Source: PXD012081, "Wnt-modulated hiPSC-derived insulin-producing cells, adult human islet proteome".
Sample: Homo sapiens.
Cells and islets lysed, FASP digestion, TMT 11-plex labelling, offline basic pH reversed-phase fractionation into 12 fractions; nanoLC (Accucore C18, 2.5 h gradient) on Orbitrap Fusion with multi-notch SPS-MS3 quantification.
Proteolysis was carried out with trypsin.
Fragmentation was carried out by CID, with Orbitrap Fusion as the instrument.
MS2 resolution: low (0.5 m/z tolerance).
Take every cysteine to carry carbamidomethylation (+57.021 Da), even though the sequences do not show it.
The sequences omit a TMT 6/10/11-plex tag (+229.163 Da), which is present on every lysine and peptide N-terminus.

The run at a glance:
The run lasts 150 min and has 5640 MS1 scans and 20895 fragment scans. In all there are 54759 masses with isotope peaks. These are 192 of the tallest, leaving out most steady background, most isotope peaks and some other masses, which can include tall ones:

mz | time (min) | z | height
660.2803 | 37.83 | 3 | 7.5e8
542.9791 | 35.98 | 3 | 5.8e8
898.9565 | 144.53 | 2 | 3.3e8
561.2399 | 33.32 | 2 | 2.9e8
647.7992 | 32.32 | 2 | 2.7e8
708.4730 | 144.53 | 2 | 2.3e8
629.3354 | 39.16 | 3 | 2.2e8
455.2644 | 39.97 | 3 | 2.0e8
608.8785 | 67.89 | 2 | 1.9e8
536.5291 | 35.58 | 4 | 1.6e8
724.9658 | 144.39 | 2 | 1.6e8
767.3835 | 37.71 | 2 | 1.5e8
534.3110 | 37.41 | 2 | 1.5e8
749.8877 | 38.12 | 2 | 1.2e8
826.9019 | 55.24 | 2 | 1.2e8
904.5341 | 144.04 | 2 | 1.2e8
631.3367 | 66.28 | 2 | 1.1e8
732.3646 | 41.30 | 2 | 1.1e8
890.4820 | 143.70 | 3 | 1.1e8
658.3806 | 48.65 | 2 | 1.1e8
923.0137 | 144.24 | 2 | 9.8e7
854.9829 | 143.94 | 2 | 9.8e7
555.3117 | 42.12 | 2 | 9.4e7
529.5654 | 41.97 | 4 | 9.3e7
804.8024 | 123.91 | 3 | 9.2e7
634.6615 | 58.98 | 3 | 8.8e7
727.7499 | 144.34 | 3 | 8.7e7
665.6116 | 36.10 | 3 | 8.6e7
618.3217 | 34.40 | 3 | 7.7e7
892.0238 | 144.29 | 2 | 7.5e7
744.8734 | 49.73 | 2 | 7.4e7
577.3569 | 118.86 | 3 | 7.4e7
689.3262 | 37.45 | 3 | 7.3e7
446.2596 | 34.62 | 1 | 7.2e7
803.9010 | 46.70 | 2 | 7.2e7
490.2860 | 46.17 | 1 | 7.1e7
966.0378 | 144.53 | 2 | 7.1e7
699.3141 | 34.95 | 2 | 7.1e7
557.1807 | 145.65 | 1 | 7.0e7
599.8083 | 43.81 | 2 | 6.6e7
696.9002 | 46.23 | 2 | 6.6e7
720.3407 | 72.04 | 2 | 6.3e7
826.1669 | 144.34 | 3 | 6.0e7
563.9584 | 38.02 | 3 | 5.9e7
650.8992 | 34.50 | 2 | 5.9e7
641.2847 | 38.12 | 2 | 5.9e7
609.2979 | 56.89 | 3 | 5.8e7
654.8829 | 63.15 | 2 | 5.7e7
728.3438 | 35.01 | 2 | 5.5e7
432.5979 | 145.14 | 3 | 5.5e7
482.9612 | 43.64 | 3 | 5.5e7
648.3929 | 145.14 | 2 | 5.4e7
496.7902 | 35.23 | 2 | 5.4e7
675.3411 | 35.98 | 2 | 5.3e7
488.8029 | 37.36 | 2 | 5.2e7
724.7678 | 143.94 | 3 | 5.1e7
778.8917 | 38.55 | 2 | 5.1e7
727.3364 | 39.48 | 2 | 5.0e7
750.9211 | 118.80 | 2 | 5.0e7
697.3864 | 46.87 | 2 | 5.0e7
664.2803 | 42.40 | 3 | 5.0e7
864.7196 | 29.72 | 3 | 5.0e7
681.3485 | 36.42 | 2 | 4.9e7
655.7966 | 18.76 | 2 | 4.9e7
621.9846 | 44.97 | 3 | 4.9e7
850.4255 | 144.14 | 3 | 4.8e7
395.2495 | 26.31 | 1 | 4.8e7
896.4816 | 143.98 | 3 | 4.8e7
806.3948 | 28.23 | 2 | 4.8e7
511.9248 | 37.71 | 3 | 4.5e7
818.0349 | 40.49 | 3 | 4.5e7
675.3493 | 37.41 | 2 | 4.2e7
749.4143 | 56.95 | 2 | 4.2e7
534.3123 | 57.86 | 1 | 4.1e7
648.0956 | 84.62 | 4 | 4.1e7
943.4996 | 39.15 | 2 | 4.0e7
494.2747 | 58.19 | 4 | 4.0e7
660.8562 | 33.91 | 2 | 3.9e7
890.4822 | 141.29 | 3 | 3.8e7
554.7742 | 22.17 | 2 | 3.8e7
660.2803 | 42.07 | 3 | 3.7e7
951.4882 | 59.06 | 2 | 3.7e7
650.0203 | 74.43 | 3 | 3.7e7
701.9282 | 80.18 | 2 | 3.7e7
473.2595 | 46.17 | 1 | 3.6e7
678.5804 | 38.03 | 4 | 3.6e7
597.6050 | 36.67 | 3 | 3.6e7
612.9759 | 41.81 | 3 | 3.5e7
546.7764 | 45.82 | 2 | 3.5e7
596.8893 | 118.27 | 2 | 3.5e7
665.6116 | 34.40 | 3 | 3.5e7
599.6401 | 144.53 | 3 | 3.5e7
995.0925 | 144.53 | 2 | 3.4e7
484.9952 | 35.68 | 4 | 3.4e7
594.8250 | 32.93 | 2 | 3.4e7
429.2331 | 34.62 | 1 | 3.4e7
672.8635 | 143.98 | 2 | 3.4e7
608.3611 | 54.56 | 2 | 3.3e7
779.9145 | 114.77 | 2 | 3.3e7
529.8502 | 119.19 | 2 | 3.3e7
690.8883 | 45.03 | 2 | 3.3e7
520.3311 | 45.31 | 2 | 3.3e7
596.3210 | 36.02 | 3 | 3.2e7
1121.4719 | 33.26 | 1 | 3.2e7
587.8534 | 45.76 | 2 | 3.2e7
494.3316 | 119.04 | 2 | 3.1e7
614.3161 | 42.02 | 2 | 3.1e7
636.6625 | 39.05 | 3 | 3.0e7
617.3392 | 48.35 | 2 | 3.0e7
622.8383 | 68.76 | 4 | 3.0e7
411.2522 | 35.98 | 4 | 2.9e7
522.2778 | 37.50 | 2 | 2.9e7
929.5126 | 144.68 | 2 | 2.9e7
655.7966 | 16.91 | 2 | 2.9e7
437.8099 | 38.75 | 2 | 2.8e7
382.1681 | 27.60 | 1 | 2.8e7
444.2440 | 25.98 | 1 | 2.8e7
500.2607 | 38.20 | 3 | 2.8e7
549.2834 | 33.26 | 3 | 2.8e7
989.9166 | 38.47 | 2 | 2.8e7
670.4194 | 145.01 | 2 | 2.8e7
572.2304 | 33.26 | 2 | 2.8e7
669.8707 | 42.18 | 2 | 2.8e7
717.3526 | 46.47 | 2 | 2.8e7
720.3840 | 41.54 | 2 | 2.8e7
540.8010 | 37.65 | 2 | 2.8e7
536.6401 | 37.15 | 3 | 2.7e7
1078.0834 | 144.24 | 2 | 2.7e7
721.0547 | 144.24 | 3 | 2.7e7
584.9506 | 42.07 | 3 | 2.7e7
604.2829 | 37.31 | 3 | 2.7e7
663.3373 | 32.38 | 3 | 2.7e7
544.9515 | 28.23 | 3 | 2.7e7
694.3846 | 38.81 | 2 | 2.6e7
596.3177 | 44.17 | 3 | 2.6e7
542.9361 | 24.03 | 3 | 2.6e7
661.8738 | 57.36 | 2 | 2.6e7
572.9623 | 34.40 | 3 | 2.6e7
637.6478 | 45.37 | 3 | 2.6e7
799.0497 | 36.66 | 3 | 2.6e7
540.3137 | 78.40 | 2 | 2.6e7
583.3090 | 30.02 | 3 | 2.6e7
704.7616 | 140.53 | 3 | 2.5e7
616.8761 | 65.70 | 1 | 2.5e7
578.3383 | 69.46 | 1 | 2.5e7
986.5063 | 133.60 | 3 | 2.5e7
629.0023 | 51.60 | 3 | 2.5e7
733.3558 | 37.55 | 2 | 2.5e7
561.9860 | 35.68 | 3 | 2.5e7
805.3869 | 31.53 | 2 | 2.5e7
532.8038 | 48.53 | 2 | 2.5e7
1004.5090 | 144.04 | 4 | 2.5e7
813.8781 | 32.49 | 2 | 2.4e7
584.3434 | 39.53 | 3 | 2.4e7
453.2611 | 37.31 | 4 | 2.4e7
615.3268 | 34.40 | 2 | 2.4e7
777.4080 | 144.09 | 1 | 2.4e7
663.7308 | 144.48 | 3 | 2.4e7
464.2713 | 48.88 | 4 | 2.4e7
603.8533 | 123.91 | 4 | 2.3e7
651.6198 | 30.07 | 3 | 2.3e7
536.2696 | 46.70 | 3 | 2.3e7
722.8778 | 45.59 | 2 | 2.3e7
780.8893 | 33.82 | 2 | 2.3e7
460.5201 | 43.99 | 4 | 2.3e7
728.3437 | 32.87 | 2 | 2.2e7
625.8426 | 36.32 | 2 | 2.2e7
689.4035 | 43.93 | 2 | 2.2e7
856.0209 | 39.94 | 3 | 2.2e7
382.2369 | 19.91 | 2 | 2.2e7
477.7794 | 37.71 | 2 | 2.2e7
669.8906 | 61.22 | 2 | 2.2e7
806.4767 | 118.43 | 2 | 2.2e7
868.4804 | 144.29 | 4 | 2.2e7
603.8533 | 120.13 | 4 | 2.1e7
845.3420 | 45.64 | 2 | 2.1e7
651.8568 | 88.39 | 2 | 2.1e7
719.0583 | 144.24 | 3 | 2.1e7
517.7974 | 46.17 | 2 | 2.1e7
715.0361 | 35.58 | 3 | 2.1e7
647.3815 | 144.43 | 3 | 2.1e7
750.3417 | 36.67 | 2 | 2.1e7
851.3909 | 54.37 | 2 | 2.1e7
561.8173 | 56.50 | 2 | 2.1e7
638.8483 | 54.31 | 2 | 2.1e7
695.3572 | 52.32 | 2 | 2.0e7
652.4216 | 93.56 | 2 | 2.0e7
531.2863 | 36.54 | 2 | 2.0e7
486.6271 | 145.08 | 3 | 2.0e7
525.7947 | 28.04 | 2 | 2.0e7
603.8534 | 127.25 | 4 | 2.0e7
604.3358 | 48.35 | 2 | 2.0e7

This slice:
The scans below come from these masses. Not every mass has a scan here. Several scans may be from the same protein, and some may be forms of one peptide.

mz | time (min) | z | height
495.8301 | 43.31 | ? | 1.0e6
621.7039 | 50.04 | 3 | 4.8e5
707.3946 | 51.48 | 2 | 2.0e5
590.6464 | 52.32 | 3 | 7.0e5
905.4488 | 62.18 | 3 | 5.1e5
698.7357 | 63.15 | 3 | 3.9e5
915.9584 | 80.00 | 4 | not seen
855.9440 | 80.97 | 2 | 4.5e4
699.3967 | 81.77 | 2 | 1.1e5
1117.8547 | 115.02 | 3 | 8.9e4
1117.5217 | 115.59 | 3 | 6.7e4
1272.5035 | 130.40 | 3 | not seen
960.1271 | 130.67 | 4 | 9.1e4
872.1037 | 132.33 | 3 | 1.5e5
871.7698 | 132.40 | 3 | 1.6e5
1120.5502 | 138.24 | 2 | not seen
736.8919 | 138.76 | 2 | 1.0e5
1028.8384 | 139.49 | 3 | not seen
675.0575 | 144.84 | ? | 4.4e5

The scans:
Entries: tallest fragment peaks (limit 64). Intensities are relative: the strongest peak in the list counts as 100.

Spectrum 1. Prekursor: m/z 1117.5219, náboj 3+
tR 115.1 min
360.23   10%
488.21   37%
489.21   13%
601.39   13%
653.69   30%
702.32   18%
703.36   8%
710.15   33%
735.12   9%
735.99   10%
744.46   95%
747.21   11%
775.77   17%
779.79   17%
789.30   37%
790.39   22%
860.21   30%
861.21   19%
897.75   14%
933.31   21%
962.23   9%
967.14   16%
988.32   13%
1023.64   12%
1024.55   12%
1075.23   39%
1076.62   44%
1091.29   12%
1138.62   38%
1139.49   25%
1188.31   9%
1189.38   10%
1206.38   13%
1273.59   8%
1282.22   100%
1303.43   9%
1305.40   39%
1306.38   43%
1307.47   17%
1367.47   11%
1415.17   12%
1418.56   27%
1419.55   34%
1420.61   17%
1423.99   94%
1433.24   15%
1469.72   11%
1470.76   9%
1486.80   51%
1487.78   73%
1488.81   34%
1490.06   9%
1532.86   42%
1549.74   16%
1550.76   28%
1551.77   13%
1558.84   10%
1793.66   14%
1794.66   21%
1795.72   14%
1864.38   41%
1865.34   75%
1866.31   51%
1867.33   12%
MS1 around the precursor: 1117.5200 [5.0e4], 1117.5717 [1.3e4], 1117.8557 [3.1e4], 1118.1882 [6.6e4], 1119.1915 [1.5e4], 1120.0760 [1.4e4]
Best match: SGEDESQEDVLMDEAPSNLSQASTLQANR (near certain, 99%)
Protein: E3 ubiquitin-protein ligase HUWE1 (HUWE1, Q7Z6Z7)
Peaks accounted for: 1486.80 y14+; 1305.40 b10+; 1075.23 y10+; 1138.62 b19++; 488.21 y4+; 789.30 y7+; 860.21 y8+; 1418.56 b11+; 790.39 y7+ 13C; 933.31 b15++; 861.21 y8+ 13C; 702.32 y6+; 779.79 y15++; 967.14 y18++; 1549.74 b12+; 897.75 b14++; 1793.66 b14+; 489.21 y4+ 13C; 601.39 y5+; 988.32 y9+; 1206.38 b9+; 1023.64 y19++; 1091.29 b8+; 747.21 b5+; 1367.47 y25++; 360.23 y3+; 1189.38 b9-NH3+; 1188.31 y11+ or b9-H2O+; 962.23 b7+; 703.36 y6+ 13C

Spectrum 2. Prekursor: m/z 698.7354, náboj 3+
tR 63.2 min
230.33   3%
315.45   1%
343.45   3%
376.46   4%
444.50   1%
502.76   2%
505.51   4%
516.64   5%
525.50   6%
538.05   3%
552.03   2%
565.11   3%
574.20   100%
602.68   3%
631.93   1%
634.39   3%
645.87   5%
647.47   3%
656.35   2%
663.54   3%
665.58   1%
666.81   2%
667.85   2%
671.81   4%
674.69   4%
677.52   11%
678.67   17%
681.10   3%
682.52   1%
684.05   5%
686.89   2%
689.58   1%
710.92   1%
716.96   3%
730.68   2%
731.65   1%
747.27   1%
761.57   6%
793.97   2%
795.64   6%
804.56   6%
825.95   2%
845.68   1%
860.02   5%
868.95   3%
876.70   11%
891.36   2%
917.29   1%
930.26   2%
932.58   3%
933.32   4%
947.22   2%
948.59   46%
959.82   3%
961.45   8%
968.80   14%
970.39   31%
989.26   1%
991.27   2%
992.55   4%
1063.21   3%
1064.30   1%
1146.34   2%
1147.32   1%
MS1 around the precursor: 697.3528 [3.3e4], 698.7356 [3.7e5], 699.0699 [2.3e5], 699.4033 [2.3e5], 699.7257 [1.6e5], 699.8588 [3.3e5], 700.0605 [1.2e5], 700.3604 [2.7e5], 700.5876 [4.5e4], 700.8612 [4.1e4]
Best match: LTETKDGSGLEEK (near certain, 99%)
Protein: Nuclear autoantigenic sperm protein (NASP, P49321)
Peaks accounted for: 574.20 b6++; 948.59 y7+; 876.70 y12++; 795.64 b11++; 804.56 y5+; 761.57 y10++; 516.64 b5++; 376.46 y1+; 505.51 y2+; 602.68 b7++; 343.45 b1+; 634.39 y3+

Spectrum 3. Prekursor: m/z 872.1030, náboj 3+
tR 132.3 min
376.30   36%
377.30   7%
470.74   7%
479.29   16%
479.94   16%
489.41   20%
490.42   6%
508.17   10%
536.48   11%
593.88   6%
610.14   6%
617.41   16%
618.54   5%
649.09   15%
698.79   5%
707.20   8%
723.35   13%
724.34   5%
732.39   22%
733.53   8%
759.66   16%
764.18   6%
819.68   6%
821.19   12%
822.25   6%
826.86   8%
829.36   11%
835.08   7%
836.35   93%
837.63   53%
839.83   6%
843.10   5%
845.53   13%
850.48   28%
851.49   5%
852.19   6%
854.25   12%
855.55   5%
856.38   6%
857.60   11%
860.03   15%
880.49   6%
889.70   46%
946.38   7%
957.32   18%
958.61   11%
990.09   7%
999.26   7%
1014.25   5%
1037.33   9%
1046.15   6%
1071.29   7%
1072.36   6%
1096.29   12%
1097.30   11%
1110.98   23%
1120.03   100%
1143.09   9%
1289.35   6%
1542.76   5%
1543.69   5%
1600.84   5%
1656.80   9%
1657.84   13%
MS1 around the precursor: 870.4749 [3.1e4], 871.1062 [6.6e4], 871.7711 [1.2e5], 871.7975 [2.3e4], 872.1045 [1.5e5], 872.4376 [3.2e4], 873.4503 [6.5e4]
Best match: YGCILPYSDEDGGPQDQLK picked at isotope +1 (near certain, 99%)
Protein: Ral guanine nucleotide dissociation stimulator (RALGDS, Q12967)
Peaks accounted for: 836.35 b5+; 889.70 y14++; 376.30 y1+; 1110.98 y18++; 732.39 y4+; 489.41 y2+; 957.32 y6+; 617.41 y3+; 759.66 y12++; 479.29 y6++; 723.35 b4+; 1096.29 b7+; 536.48 y8++; 829.36 b13++; 508.17 y7++; 1656.80 b13+; 733.53 y4+ 13C; 990.09 b16-H2O++; 377.30 y1+ 13C; 880.49 y14-H2O++; 490.42 y2+ 13C; 610.14 b3+; 593.88 y9++; 724.34 b4+ 13C; 1543.69 b11+ 13C; 618.54 y3+ 13C; 1542.76 b11+

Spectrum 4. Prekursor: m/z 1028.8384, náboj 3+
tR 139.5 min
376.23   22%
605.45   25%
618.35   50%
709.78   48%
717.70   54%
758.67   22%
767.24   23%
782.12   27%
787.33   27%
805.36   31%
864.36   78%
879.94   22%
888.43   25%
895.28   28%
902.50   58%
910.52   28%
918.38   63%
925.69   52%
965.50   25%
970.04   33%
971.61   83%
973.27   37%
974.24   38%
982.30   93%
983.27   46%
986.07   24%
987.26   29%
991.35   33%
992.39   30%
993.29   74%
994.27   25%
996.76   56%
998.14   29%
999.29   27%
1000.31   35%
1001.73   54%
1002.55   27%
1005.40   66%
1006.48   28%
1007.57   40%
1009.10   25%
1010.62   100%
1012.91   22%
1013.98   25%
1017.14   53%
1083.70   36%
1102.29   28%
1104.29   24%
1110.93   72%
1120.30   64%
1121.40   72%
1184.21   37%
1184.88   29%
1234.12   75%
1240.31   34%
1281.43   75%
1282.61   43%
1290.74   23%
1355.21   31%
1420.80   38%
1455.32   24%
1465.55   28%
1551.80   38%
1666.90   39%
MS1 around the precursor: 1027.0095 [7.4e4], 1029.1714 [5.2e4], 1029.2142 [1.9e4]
Best match: FVESILSN(+0.98)NTTDDHCQEFVNQK (toss-up, 50%); or FVESILSNN(+0.98)TTDDHCQEFVNQK (toss-up, 45%)
The site of the modification is ambiguous.
Protein: E3 ubiquitin-protein ligase HUWE1 (HUWE1, Q7Z6Z7)
Peaks accounted for, taking the likeliest candidate: 982.30 b15++; 864.36 y5+; 1234.12 b19++; 1281.43 y8+; 993.29 y6+; 1121.40 y7+; 1110.93 b17++; 1005.40 b7+; 1120.30 b8+; 918.38 b6+; 902.50 b14++; 925.69 y13++; 618.35 y3+; 709.78 b11-H2O++ or y9++; 1282.61 y8+ 13C; 1551.80 b12+; 1184.21 b18++; 1083.70 y16++; 1240.31 y19++; 805.36 b5+; 1355.21 b21++; 1006.48 b7+ 13C; 787.33 b5-H2O+; 994.27 y6+ 13C; 1104.29 y7-NH3+; 767.24 y10++ or b12-H2O++; 1290.74 b20++; 376.23 y1+

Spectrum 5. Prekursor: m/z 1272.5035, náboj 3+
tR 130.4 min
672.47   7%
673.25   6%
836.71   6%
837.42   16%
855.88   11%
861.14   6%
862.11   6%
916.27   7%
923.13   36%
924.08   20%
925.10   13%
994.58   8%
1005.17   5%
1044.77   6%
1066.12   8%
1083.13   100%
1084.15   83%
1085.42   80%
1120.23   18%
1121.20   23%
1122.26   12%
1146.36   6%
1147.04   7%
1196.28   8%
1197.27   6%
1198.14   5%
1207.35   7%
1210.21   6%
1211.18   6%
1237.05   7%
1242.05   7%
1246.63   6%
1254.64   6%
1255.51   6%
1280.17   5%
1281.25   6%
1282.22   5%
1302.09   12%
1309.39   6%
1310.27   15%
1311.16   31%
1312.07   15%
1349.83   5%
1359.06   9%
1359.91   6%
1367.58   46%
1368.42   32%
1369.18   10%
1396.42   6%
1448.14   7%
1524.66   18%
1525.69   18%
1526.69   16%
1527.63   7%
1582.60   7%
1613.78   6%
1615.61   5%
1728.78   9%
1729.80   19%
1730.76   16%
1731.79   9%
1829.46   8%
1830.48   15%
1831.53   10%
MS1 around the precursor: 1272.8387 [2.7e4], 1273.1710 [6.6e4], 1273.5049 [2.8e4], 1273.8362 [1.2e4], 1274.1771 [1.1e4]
Best match: CVENECVCDEGFTGEDCSELICPNDCFDR (very likely, 90%)
Protein: Tenascin (TNC, P24821)
Peaks accounted for: 1083.13 y8+; 1084.15 y8+ 13C; 923.13 y7+; 924.08 y7+ 13C; 1120.23 b7+; 1310.27 b20++; 1066.12 b16++ or y8-NH3+; 1196.28 y9+; 1829.46 b13+; 861.14 b5+; 1197.27 y9+ 13C; 1309.39 y10+; 1280.17 b8+

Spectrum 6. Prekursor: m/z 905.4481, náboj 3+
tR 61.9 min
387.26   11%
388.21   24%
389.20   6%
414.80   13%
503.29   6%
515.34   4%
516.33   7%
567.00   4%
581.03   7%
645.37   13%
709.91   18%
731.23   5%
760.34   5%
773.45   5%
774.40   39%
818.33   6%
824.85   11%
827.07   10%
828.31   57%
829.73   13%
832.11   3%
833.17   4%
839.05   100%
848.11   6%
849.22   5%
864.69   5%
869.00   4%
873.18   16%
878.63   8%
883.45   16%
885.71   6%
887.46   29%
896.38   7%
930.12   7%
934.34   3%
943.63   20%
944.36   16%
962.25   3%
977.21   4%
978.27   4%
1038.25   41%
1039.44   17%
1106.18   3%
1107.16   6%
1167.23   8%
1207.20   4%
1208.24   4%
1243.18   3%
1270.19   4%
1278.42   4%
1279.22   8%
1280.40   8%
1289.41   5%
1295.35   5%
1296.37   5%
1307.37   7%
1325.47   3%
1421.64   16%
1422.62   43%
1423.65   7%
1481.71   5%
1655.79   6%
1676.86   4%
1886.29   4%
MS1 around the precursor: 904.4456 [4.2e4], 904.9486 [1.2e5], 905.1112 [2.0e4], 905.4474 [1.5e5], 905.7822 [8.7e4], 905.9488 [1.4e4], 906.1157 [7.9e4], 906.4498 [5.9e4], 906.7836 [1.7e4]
Best match: AKDEEEEEEEPLPPCEAVR (near certain, 99%)
Protein: RUN domain-containing protein 1 (RUNDC1, Q96C34)
Peaks accounted for: 839.05 b10++; 828.31 y7+; 1038.25 y9+; 774.40 b9++; 887.46 b11++; 943.63 b12++; 709.91 b8++; 1039.44 y9+ 13C; 829.73 b10-H2O++; 645.37 b7++; 414.80 y7++; 387.26 b3++; 1167.23 y10+; 1289.41 b7+; 731.23 y6+; 1296.37 y11+; 773.45 b3+; 1278.42 y11-H2O+; 833.17 y14-H2O++; 1207.20 y18++; 962.25 y16-H2O++

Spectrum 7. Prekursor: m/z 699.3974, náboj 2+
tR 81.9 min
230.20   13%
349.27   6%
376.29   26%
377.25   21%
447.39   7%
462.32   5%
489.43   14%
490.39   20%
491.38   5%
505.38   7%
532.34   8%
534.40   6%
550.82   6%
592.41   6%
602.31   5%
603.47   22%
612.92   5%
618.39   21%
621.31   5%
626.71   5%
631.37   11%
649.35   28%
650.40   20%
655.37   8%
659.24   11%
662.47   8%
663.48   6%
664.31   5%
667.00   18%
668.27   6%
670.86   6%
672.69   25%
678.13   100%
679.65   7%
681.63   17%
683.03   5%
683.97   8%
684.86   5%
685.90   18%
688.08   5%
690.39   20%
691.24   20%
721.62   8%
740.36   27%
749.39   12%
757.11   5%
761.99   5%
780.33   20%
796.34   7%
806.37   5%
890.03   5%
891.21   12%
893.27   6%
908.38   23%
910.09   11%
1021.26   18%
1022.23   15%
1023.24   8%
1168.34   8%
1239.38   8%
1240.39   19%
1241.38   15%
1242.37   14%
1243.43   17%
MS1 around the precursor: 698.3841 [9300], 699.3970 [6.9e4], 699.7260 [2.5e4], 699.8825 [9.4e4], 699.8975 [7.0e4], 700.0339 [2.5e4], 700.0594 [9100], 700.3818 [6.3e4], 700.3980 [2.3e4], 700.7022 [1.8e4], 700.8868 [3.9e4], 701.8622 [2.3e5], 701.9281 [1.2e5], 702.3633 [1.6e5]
Best match: FIQMGSEK (near certain, 99%)
Protein: Pantothenate kinase 1 (PANK1, Q8TE04)
Peaks accounted for: 649.35 y4+; 376.29 y1+; 908.38 y6+; 618.39 b3+; 780.33 y5+; 690.39 parent-H2O++; 490.39 b2+; 749.39 b4+; 631.37 y4-H2O+; 505.38 y2+; 592.41 y3+; 349.27 a1+; 893.27 b6+; 806.37 b5+; 491.38 b2+ 13C; 462.32 a2+

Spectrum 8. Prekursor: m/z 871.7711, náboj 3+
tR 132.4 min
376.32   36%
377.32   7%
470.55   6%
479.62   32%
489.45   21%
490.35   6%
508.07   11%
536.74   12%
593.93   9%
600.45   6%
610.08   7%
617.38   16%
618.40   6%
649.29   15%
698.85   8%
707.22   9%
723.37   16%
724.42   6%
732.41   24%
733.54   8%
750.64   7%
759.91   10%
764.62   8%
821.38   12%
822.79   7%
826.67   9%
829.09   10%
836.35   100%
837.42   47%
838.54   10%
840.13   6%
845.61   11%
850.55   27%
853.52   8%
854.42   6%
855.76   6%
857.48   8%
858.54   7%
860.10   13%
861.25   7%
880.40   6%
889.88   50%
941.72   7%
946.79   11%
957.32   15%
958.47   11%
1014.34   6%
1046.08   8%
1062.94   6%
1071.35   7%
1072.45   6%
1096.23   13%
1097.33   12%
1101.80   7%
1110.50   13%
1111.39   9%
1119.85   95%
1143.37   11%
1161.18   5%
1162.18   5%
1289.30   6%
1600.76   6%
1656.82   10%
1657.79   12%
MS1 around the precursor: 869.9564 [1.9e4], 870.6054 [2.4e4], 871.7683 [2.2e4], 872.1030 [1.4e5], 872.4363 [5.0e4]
Best match: YGCILPYSDEDGGPQDQLK (near certain, 99%)
Protein: Ral guanine nucleotide dissociation stimulator (RALGDS, Q12967)
Peaks accounted for: 836.35 b5+; 1119.85 b18++; 889.88 y14++; 837.42 b5+ 13C; 376.32 y1+; 479.62 y6++; 732.41 y4+; 489.45 y2+; 617.38 y3+; 723.37 b4+; 957.32 y6+; 1110.50 b18-H2O++; 1657.79 b13+ 13C; 536.74 y8++; 508.07 y7++; 958.47 y6+ 13C; 1656.82 b13+; 829.09 b13++; 593.93 y9++; 733.54 y4+ 13C; 377.32 y1+ 13C; 941.72 b15++; 610.08 b3+; 1062.94 b17++; 880.40 y14-H2O++; 724.42 b4+ 13C; 600.45 y3-NH3+; 618.40 y3+ 13C; 490.35 y2+ 13C

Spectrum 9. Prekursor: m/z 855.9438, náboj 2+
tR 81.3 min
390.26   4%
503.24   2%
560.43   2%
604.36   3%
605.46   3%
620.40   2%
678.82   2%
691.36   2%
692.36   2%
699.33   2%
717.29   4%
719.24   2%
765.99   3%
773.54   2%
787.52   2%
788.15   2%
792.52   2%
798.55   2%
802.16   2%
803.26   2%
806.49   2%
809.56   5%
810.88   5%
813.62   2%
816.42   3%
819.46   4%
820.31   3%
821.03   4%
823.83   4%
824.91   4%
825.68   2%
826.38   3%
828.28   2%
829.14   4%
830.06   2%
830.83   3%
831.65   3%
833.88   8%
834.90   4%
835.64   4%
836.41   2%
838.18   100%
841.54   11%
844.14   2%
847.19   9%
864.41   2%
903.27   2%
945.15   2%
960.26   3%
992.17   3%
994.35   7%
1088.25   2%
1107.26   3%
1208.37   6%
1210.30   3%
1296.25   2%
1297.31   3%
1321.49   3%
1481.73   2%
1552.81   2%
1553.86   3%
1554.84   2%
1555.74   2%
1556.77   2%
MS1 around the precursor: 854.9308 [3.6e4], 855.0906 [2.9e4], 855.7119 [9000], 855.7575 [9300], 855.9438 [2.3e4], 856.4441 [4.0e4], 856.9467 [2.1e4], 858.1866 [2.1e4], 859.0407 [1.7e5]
Best match: CITLFQNNTTNR (near certain, 99%)
Protein: Serine/threonine-protein kinase D2 (PRKD2, Q9BZL6)
Peaks accounted for: 994.35 y8+; 1208.37 y10+; 717.29 b4+; 829.14 y7-H2O+; 604.36 b3+; 864.41 b5+; 699.33 b4-H2O+; 830.06 y7-H2O+ 13C

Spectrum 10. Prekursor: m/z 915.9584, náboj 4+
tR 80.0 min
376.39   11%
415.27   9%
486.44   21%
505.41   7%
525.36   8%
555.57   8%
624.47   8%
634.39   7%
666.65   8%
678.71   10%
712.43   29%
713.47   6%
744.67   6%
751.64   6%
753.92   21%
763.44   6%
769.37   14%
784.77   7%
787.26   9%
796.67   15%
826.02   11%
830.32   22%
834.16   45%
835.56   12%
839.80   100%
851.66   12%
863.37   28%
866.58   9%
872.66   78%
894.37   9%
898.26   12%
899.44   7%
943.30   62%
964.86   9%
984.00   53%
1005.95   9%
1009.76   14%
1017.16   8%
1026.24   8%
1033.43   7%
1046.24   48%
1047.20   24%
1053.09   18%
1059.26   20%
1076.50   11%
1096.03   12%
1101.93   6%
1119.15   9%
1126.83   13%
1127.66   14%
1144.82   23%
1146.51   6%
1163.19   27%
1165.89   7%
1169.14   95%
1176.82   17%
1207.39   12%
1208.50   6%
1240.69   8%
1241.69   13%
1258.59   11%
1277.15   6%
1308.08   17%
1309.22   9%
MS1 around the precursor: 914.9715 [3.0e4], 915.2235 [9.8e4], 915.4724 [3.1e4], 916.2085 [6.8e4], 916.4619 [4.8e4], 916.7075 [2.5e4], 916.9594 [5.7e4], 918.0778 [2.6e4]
Best match: GGAAPEGPNEAEVTSGKPEQEVPDAEEEK with a sodium ion in place of a proton (+21.982 Da) (unlocalised) (very likely, 90%)
Protein: Nuclear autoantigenic sperm protein (NASP, P49321)
Peaks accounted for: 984.00 y23+++; 1046.24 y7+ or b18-NH3++; 834.16 y5+; 712.43 b6+; 486.44 b4+; 1059.26 y25+++; 1176.82 y17++; 1308.08 b22++; 769.37 b7+; 851.66 y19+++; 1258.59 b21++; 1076.50 y15++; 376.39 y1+; 826.02 y12++; 415.27 b3+; 866.58 b8+; 1119.15 b19++; 1005.95 b17++; 634.39 y3+; 505.41 y2+; 1033.43 y14++; 784.77 y17+++; 713.47 b6+ 13C; 763.44 y4+

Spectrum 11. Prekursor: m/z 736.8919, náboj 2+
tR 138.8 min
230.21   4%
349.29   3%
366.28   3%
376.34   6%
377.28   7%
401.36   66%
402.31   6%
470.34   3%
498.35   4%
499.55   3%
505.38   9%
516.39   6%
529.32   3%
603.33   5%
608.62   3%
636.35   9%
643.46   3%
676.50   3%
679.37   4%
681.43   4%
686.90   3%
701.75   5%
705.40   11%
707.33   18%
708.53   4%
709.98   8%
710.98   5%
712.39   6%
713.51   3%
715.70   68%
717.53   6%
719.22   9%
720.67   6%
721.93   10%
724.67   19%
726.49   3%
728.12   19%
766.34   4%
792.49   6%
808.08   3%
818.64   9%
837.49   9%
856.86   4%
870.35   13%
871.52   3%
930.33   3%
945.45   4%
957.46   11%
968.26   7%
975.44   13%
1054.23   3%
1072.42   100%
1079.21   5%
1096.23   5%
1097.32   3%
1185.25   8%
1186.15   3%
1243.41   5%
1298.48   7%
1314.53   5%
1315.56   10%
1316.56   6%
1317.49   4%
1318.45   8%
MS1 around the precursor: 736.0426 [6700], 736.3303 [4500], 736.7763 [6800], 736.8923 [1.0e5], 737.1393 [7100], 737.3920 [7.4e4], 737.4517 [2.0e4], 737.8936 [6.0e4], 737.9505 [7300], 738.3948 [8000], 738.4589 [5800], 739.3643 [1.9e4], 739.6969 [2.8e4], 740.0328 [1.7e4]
Best match: FQMAYSN(+0.98)LLR (near certain, 99%)
Protein: Signal recognition particle 14 kDa protein (SRP14, P37108)
Peaks accounted for: 1072.42 b7+; 401.36 y3+; 728.12 parent-H2O++; 707.33 b4+; 870.35 b5+; 957.46 b6+; 505.38 b2+; 837.49 y7+; 636.35 b3+; 1298.48 b9+; 377.28 b1+; 402.31 y3+ 13C; 516.39 y4+; 603.33 y5+; 708.53 b4+ 13C; 766.34 y6+; 498.35 y4-H2O+; 679.37 a4+; 871.52 b5+ 13C; 349.29 a1+

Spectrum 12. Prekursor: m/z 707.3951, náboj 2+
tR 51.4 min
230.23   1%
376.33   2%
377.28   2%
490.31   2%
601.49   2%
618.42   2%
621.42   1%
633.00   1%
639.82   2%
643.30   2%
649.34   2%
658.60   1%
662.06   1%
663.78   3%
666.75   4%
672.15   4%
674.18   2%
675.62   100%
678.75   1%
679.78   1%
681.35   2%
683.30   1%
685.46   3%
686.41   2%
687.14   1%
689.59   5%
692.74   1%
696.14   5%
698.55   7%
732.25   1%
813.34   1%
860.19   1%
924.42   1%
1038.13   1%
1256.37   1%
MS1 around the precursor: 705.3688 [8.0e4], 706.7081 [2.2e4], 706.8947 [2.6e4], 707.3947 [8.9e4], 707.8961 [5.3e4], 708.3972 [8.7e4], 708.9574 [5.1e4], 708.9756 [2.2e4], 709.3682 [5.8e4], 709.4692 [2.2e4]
Best match: FIQM(+15.99)GSEK (very likely, 90%)
Protein: Pantothenate kinase 1 (PANK1, Q8TE04)
Peaks accounted for: 698.55 parent-H2O++; 601.49 b3-NH3+; 376.33 y1+; 649.34 y4+

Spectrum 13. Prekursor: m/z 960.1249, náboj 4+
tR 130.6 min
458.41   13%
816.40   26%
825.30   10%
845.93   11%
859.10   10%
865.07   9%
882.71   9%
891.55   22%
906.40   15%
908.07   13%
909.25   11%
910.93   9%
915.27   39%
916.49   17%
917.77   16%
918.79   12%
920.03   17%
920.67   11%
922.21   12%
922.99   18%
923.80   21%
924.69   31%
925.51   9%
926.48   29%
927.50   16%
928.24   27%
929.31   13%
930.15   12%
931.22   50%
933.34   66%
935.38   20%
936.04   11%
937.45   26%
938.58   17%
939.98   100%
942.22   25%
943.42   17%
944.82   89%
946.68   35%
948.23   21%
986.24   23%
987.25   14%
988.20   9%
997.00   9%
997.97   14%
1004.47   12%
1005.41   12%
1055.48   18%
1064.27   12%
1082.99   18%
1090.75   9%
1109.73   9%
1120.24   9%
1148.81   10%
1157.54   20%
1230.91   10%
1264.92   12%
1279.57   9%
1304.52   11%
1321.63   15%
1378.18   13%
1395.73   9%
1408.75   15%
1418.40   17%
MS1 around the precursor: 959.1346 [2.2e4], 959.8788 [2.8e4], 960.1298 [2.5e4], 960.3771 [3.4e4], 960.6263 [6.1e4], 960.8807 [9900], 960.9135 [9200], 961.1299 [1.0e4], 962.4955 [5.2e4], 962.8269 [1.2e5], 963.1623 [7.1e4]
Best match: CVENECVCDEGFTGEDCSELICPNDCFDR with a sodium ion in place of a proton (+21.982 Da) (unlocalised) (toss-up, 40%); or other (toss-up, 60%)
Protein: Tenascin (TNC, P24821), if the peptide is right
Peaks accounted for: 915.27 b13++; 1157.54 y19++; 922.99 y7+; 1082.99 y8+; 1055.48 y17++; 1408.75 y23++; 1378.18 b9-NH3+ or b21++; 1264.92 b19++; 1279.57 y21++; 1120.24 b7+

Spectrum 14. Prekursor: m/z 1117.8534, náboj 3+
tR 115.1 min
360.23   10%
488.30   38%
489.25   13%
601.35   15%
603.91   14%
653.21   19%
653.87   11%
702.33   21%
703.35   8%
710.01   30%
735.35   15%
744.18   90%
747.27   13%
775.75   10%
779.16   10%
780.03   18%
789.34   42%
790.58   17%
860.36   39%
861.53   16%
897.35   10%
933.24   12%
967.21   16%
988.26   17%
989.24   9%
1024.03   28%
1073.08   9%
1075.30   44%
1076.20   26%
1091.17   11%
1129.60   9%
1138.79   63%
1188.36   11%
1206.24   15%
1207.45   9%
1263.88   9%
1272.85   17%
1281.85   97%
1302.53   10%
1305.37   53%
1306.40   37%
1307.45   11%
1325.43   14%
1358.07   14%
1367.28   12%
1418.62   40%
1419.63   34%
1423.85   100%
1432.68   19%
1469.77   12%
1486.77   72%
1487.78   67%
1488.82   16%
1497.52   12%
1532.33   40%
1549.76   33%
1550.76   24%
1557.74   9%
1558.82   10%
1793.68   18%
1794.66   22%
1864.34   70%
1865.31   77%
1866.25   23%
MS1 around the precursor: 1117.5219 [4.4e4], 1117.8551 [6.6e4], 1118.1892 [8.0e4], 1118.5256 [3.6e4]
Against scan 1, this peptide measures about 0.99 Da heavier. Shared peaks include scan 1's y6+, y7+, y8+, y9+, y10+, y15++, y18++ and y19++.
Best match: SGEDESQEDVLMDEAPSN(+0.98)LSQASTLQANR (likely, 75%); or other (long shot, 25%)
Protein: E3 ubiquitin-protein ligase HUWE1 (HUWE1, Q7Z6Z7), if the peptide is right
Peaks accounted for: 1423.85 b25-H2O++; 1281.85 b22++; 744.18 y14++; 1138.79 b19++; 1305.37 b10+; 1075.30 y10+; 789.34 y7+; 1532.33 b27++; 1418.62 b11+; 860.36 y8+; 488.30 y4+; 1306.40 b10+ 13C; 1419.63 b11+ 13C; 1549.76 b12+; 710.01 b11++; 1024.03 y19++; 1076.20 y10+ 13C; 1550.76 b12+ 13C; 1794.66 b14+ 13C; 702.33 y6+; 1432.68 b25++; 780.03 y15++; 1793.68 b14+; 988.26 y9+; 861.53 y8+ 13C; 967.21 y18++; 1206.24 b9+; 601.35 y5+; 735.35 y14-H2O++; 1325.43 b23++; 603.91 b9++; 747.27 b5+; 489.25 y4+ 13C; 933.24 b15++; 1367.28 b24-H2O++ or y25++; 1188.36 b9-H2O+ or y11+; 360.23 y3+; 1558.82 y15+; 897.35 b14++; 989.24 y9+ 13C; 703.35 y6+ 13C

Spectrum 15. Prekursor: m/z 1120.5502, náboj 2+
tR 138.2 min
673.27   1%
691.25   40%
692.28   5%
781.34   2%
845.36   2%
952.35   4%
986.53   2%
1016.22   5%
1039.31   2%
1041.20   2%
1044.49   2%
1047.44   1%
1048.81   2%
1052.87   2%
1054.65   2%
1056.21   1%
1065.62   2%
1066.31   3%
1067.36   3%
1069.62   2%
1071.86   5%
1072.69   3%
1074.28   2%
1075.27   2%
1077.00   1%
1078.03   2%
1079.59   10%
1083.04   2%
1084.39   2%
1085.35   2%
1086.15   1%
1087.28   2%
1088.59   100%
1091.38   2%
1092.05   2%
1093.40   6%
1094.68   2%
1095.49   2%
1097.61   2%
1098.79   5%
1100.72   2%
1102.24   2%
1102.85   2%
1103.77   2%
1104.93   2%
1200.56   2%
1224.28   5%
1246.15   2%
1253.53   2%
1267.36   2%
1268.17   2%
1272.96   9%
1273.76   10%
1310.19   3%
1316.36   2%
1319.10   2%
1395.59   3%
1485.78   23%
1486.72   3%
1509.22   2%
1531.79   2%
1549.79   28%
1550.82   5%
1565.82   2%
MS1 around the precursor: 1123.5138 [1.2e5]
Best match: GQM(+15.99)LGLGNPSFSDPFTGGGR (very likely, 90%)
Protein: Phospholipase A-2-activating protein (PLAA, Q9Y263)
Peaks accounted for: 691.25 y7+; 1549.79 b13+; 692.28 y7+ 13C; 1550.82 b13+ 13C; 1395.59 y14+; 1565.82 y16+; 1095.49 b9-H2O+; 1531.79 b13-H2O+

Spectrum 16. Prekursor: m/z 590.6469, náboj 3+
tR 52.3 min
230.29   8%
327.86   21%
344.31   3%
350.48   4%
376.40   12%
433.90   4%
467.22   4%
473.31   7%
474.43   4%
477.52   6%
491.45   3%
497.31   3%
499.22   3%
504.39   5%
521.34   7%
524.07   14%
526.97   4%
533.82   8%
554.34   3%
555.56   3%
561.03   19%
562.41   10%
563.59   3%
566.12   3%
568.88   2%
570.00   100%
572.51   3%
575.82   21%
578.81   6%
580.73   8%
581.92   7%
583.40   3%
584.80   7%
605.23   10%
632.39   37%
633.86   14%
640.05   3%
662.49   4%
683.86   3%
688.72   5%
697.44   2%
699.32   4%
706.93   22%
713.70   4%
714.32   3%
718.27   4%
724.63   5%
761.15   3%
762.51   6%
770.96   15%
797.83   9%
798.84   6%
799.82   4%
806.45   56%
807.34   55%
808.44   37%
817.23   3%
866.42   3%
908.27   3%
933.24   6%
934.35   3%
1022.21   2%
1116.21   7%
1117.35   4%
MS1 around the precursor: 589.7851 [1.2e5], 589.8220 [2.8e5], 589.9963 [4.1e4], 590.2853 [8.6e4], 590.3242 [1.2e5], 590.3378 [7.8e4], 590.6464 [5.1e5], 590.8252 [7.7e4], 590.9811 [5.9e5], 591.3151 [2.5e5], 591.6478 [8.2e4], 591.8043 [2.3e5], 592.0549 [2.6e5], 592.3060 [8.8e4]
Best match: NCTIVSPDAGGAK and a sodium ion in place of a proton (+21.982 Da), position not fixed by the fragments (very likely, 90%)
Protein: Ribose-phosphate pyrophosphokinase 1 (PRPS1, P60891)
Peaks accounted for: 570.00 b8++; 632.39 y5+; 633.86 y11++ or b10++; 376.40 y1+; 605.23 b3+ or b9++; 526.97 y9++; 433.90 y7++; 718.27 b4+; 866.42 y7+; 583.40 y10++; 344.31 b1+

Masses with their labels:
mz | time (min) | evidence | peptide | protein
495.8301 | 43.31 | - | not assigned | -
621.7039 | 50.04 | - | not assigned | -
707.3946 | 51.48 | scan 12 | FIQM(+15.99)GSEK | PANK1
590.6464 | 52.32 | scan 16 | NCTIVSPDAGGAK with a sodium ion in place of a proton (+21.982 Da); the site is not settled | PRPS1
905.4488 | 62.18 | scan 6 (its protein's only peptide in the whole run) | AKDEEEEEEEPLPPCEAVR | RUNDC1 (rests on one peptide)
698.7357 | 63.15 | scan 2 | LTETKDGSGLEEK | NASP
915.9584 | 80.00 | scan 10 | GGAAPEGPNEAEVTSGKPEQEVPDAEEEK + a sodium ion in place of a proton (+21.982 Da) (site open) | NASP
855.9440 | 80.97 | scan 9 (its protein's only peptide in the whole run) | CITLFQNNTTNR | PRKD2 (rests on one peptide)
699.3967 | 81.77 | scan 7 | FIQMGSEK | PANK1
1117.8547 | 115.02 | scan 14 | SGEDESQEDVLMDEAPSN(+0.98)LSQASTLQANR (uncertain) | HUWE1, if the peptide is right
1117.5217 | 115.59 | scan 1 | SGEDESQEDVLMDEAPSNLSQASTLQANR | HUWE1
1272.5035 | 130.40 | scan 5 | CVENECVCDEGFTGEDCSELICPNDCFDR | TNC
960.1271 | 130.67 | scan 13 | CVENECVCDEGFTGEDCSELICPNDCFDR with a sodium ion in place of a proton (+21.982 Da); the site is not settled (only a guess) | TNC, if the peptide is right
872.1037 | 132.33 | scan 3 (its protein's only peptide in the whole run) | YGCILPYSDEDGGPQDQLK picked at isotope +1 | RALGDS (rests on one peptide)
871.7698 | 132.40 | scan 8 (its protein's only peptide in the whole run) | YGCILPYSDEDGGPQDQLK | RALGDS (rests on one peptide)
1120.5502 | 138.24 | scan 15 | GQM(+15.99)LGLGNPSFSDPFTGGGR | PLAA
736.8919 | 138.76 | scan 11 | FQMAYSN(+0.98)LLR | SRP14
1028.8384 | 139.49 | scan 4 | FVESILSN(+0.98)NTTDDHCQEFVNQK (site uncertain) | HUWE1
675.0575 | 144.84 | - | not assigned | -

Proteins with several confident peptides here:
- Scans 1 and 4: 2 peptides of E3 ubiquitin-protein ligase HUWE1 (HUWE1, Q7Z6Z7). These scans cover residues 776-797 and 2372-2400 of its 4374 residues. Scan 14 may belong here too.
- Scans 2 and 10: 2 peptides of Nuclear autoantigenic sperm protein (NASP, P49321). These scans cover residues 215-243 and 401-413 of its 788 residues.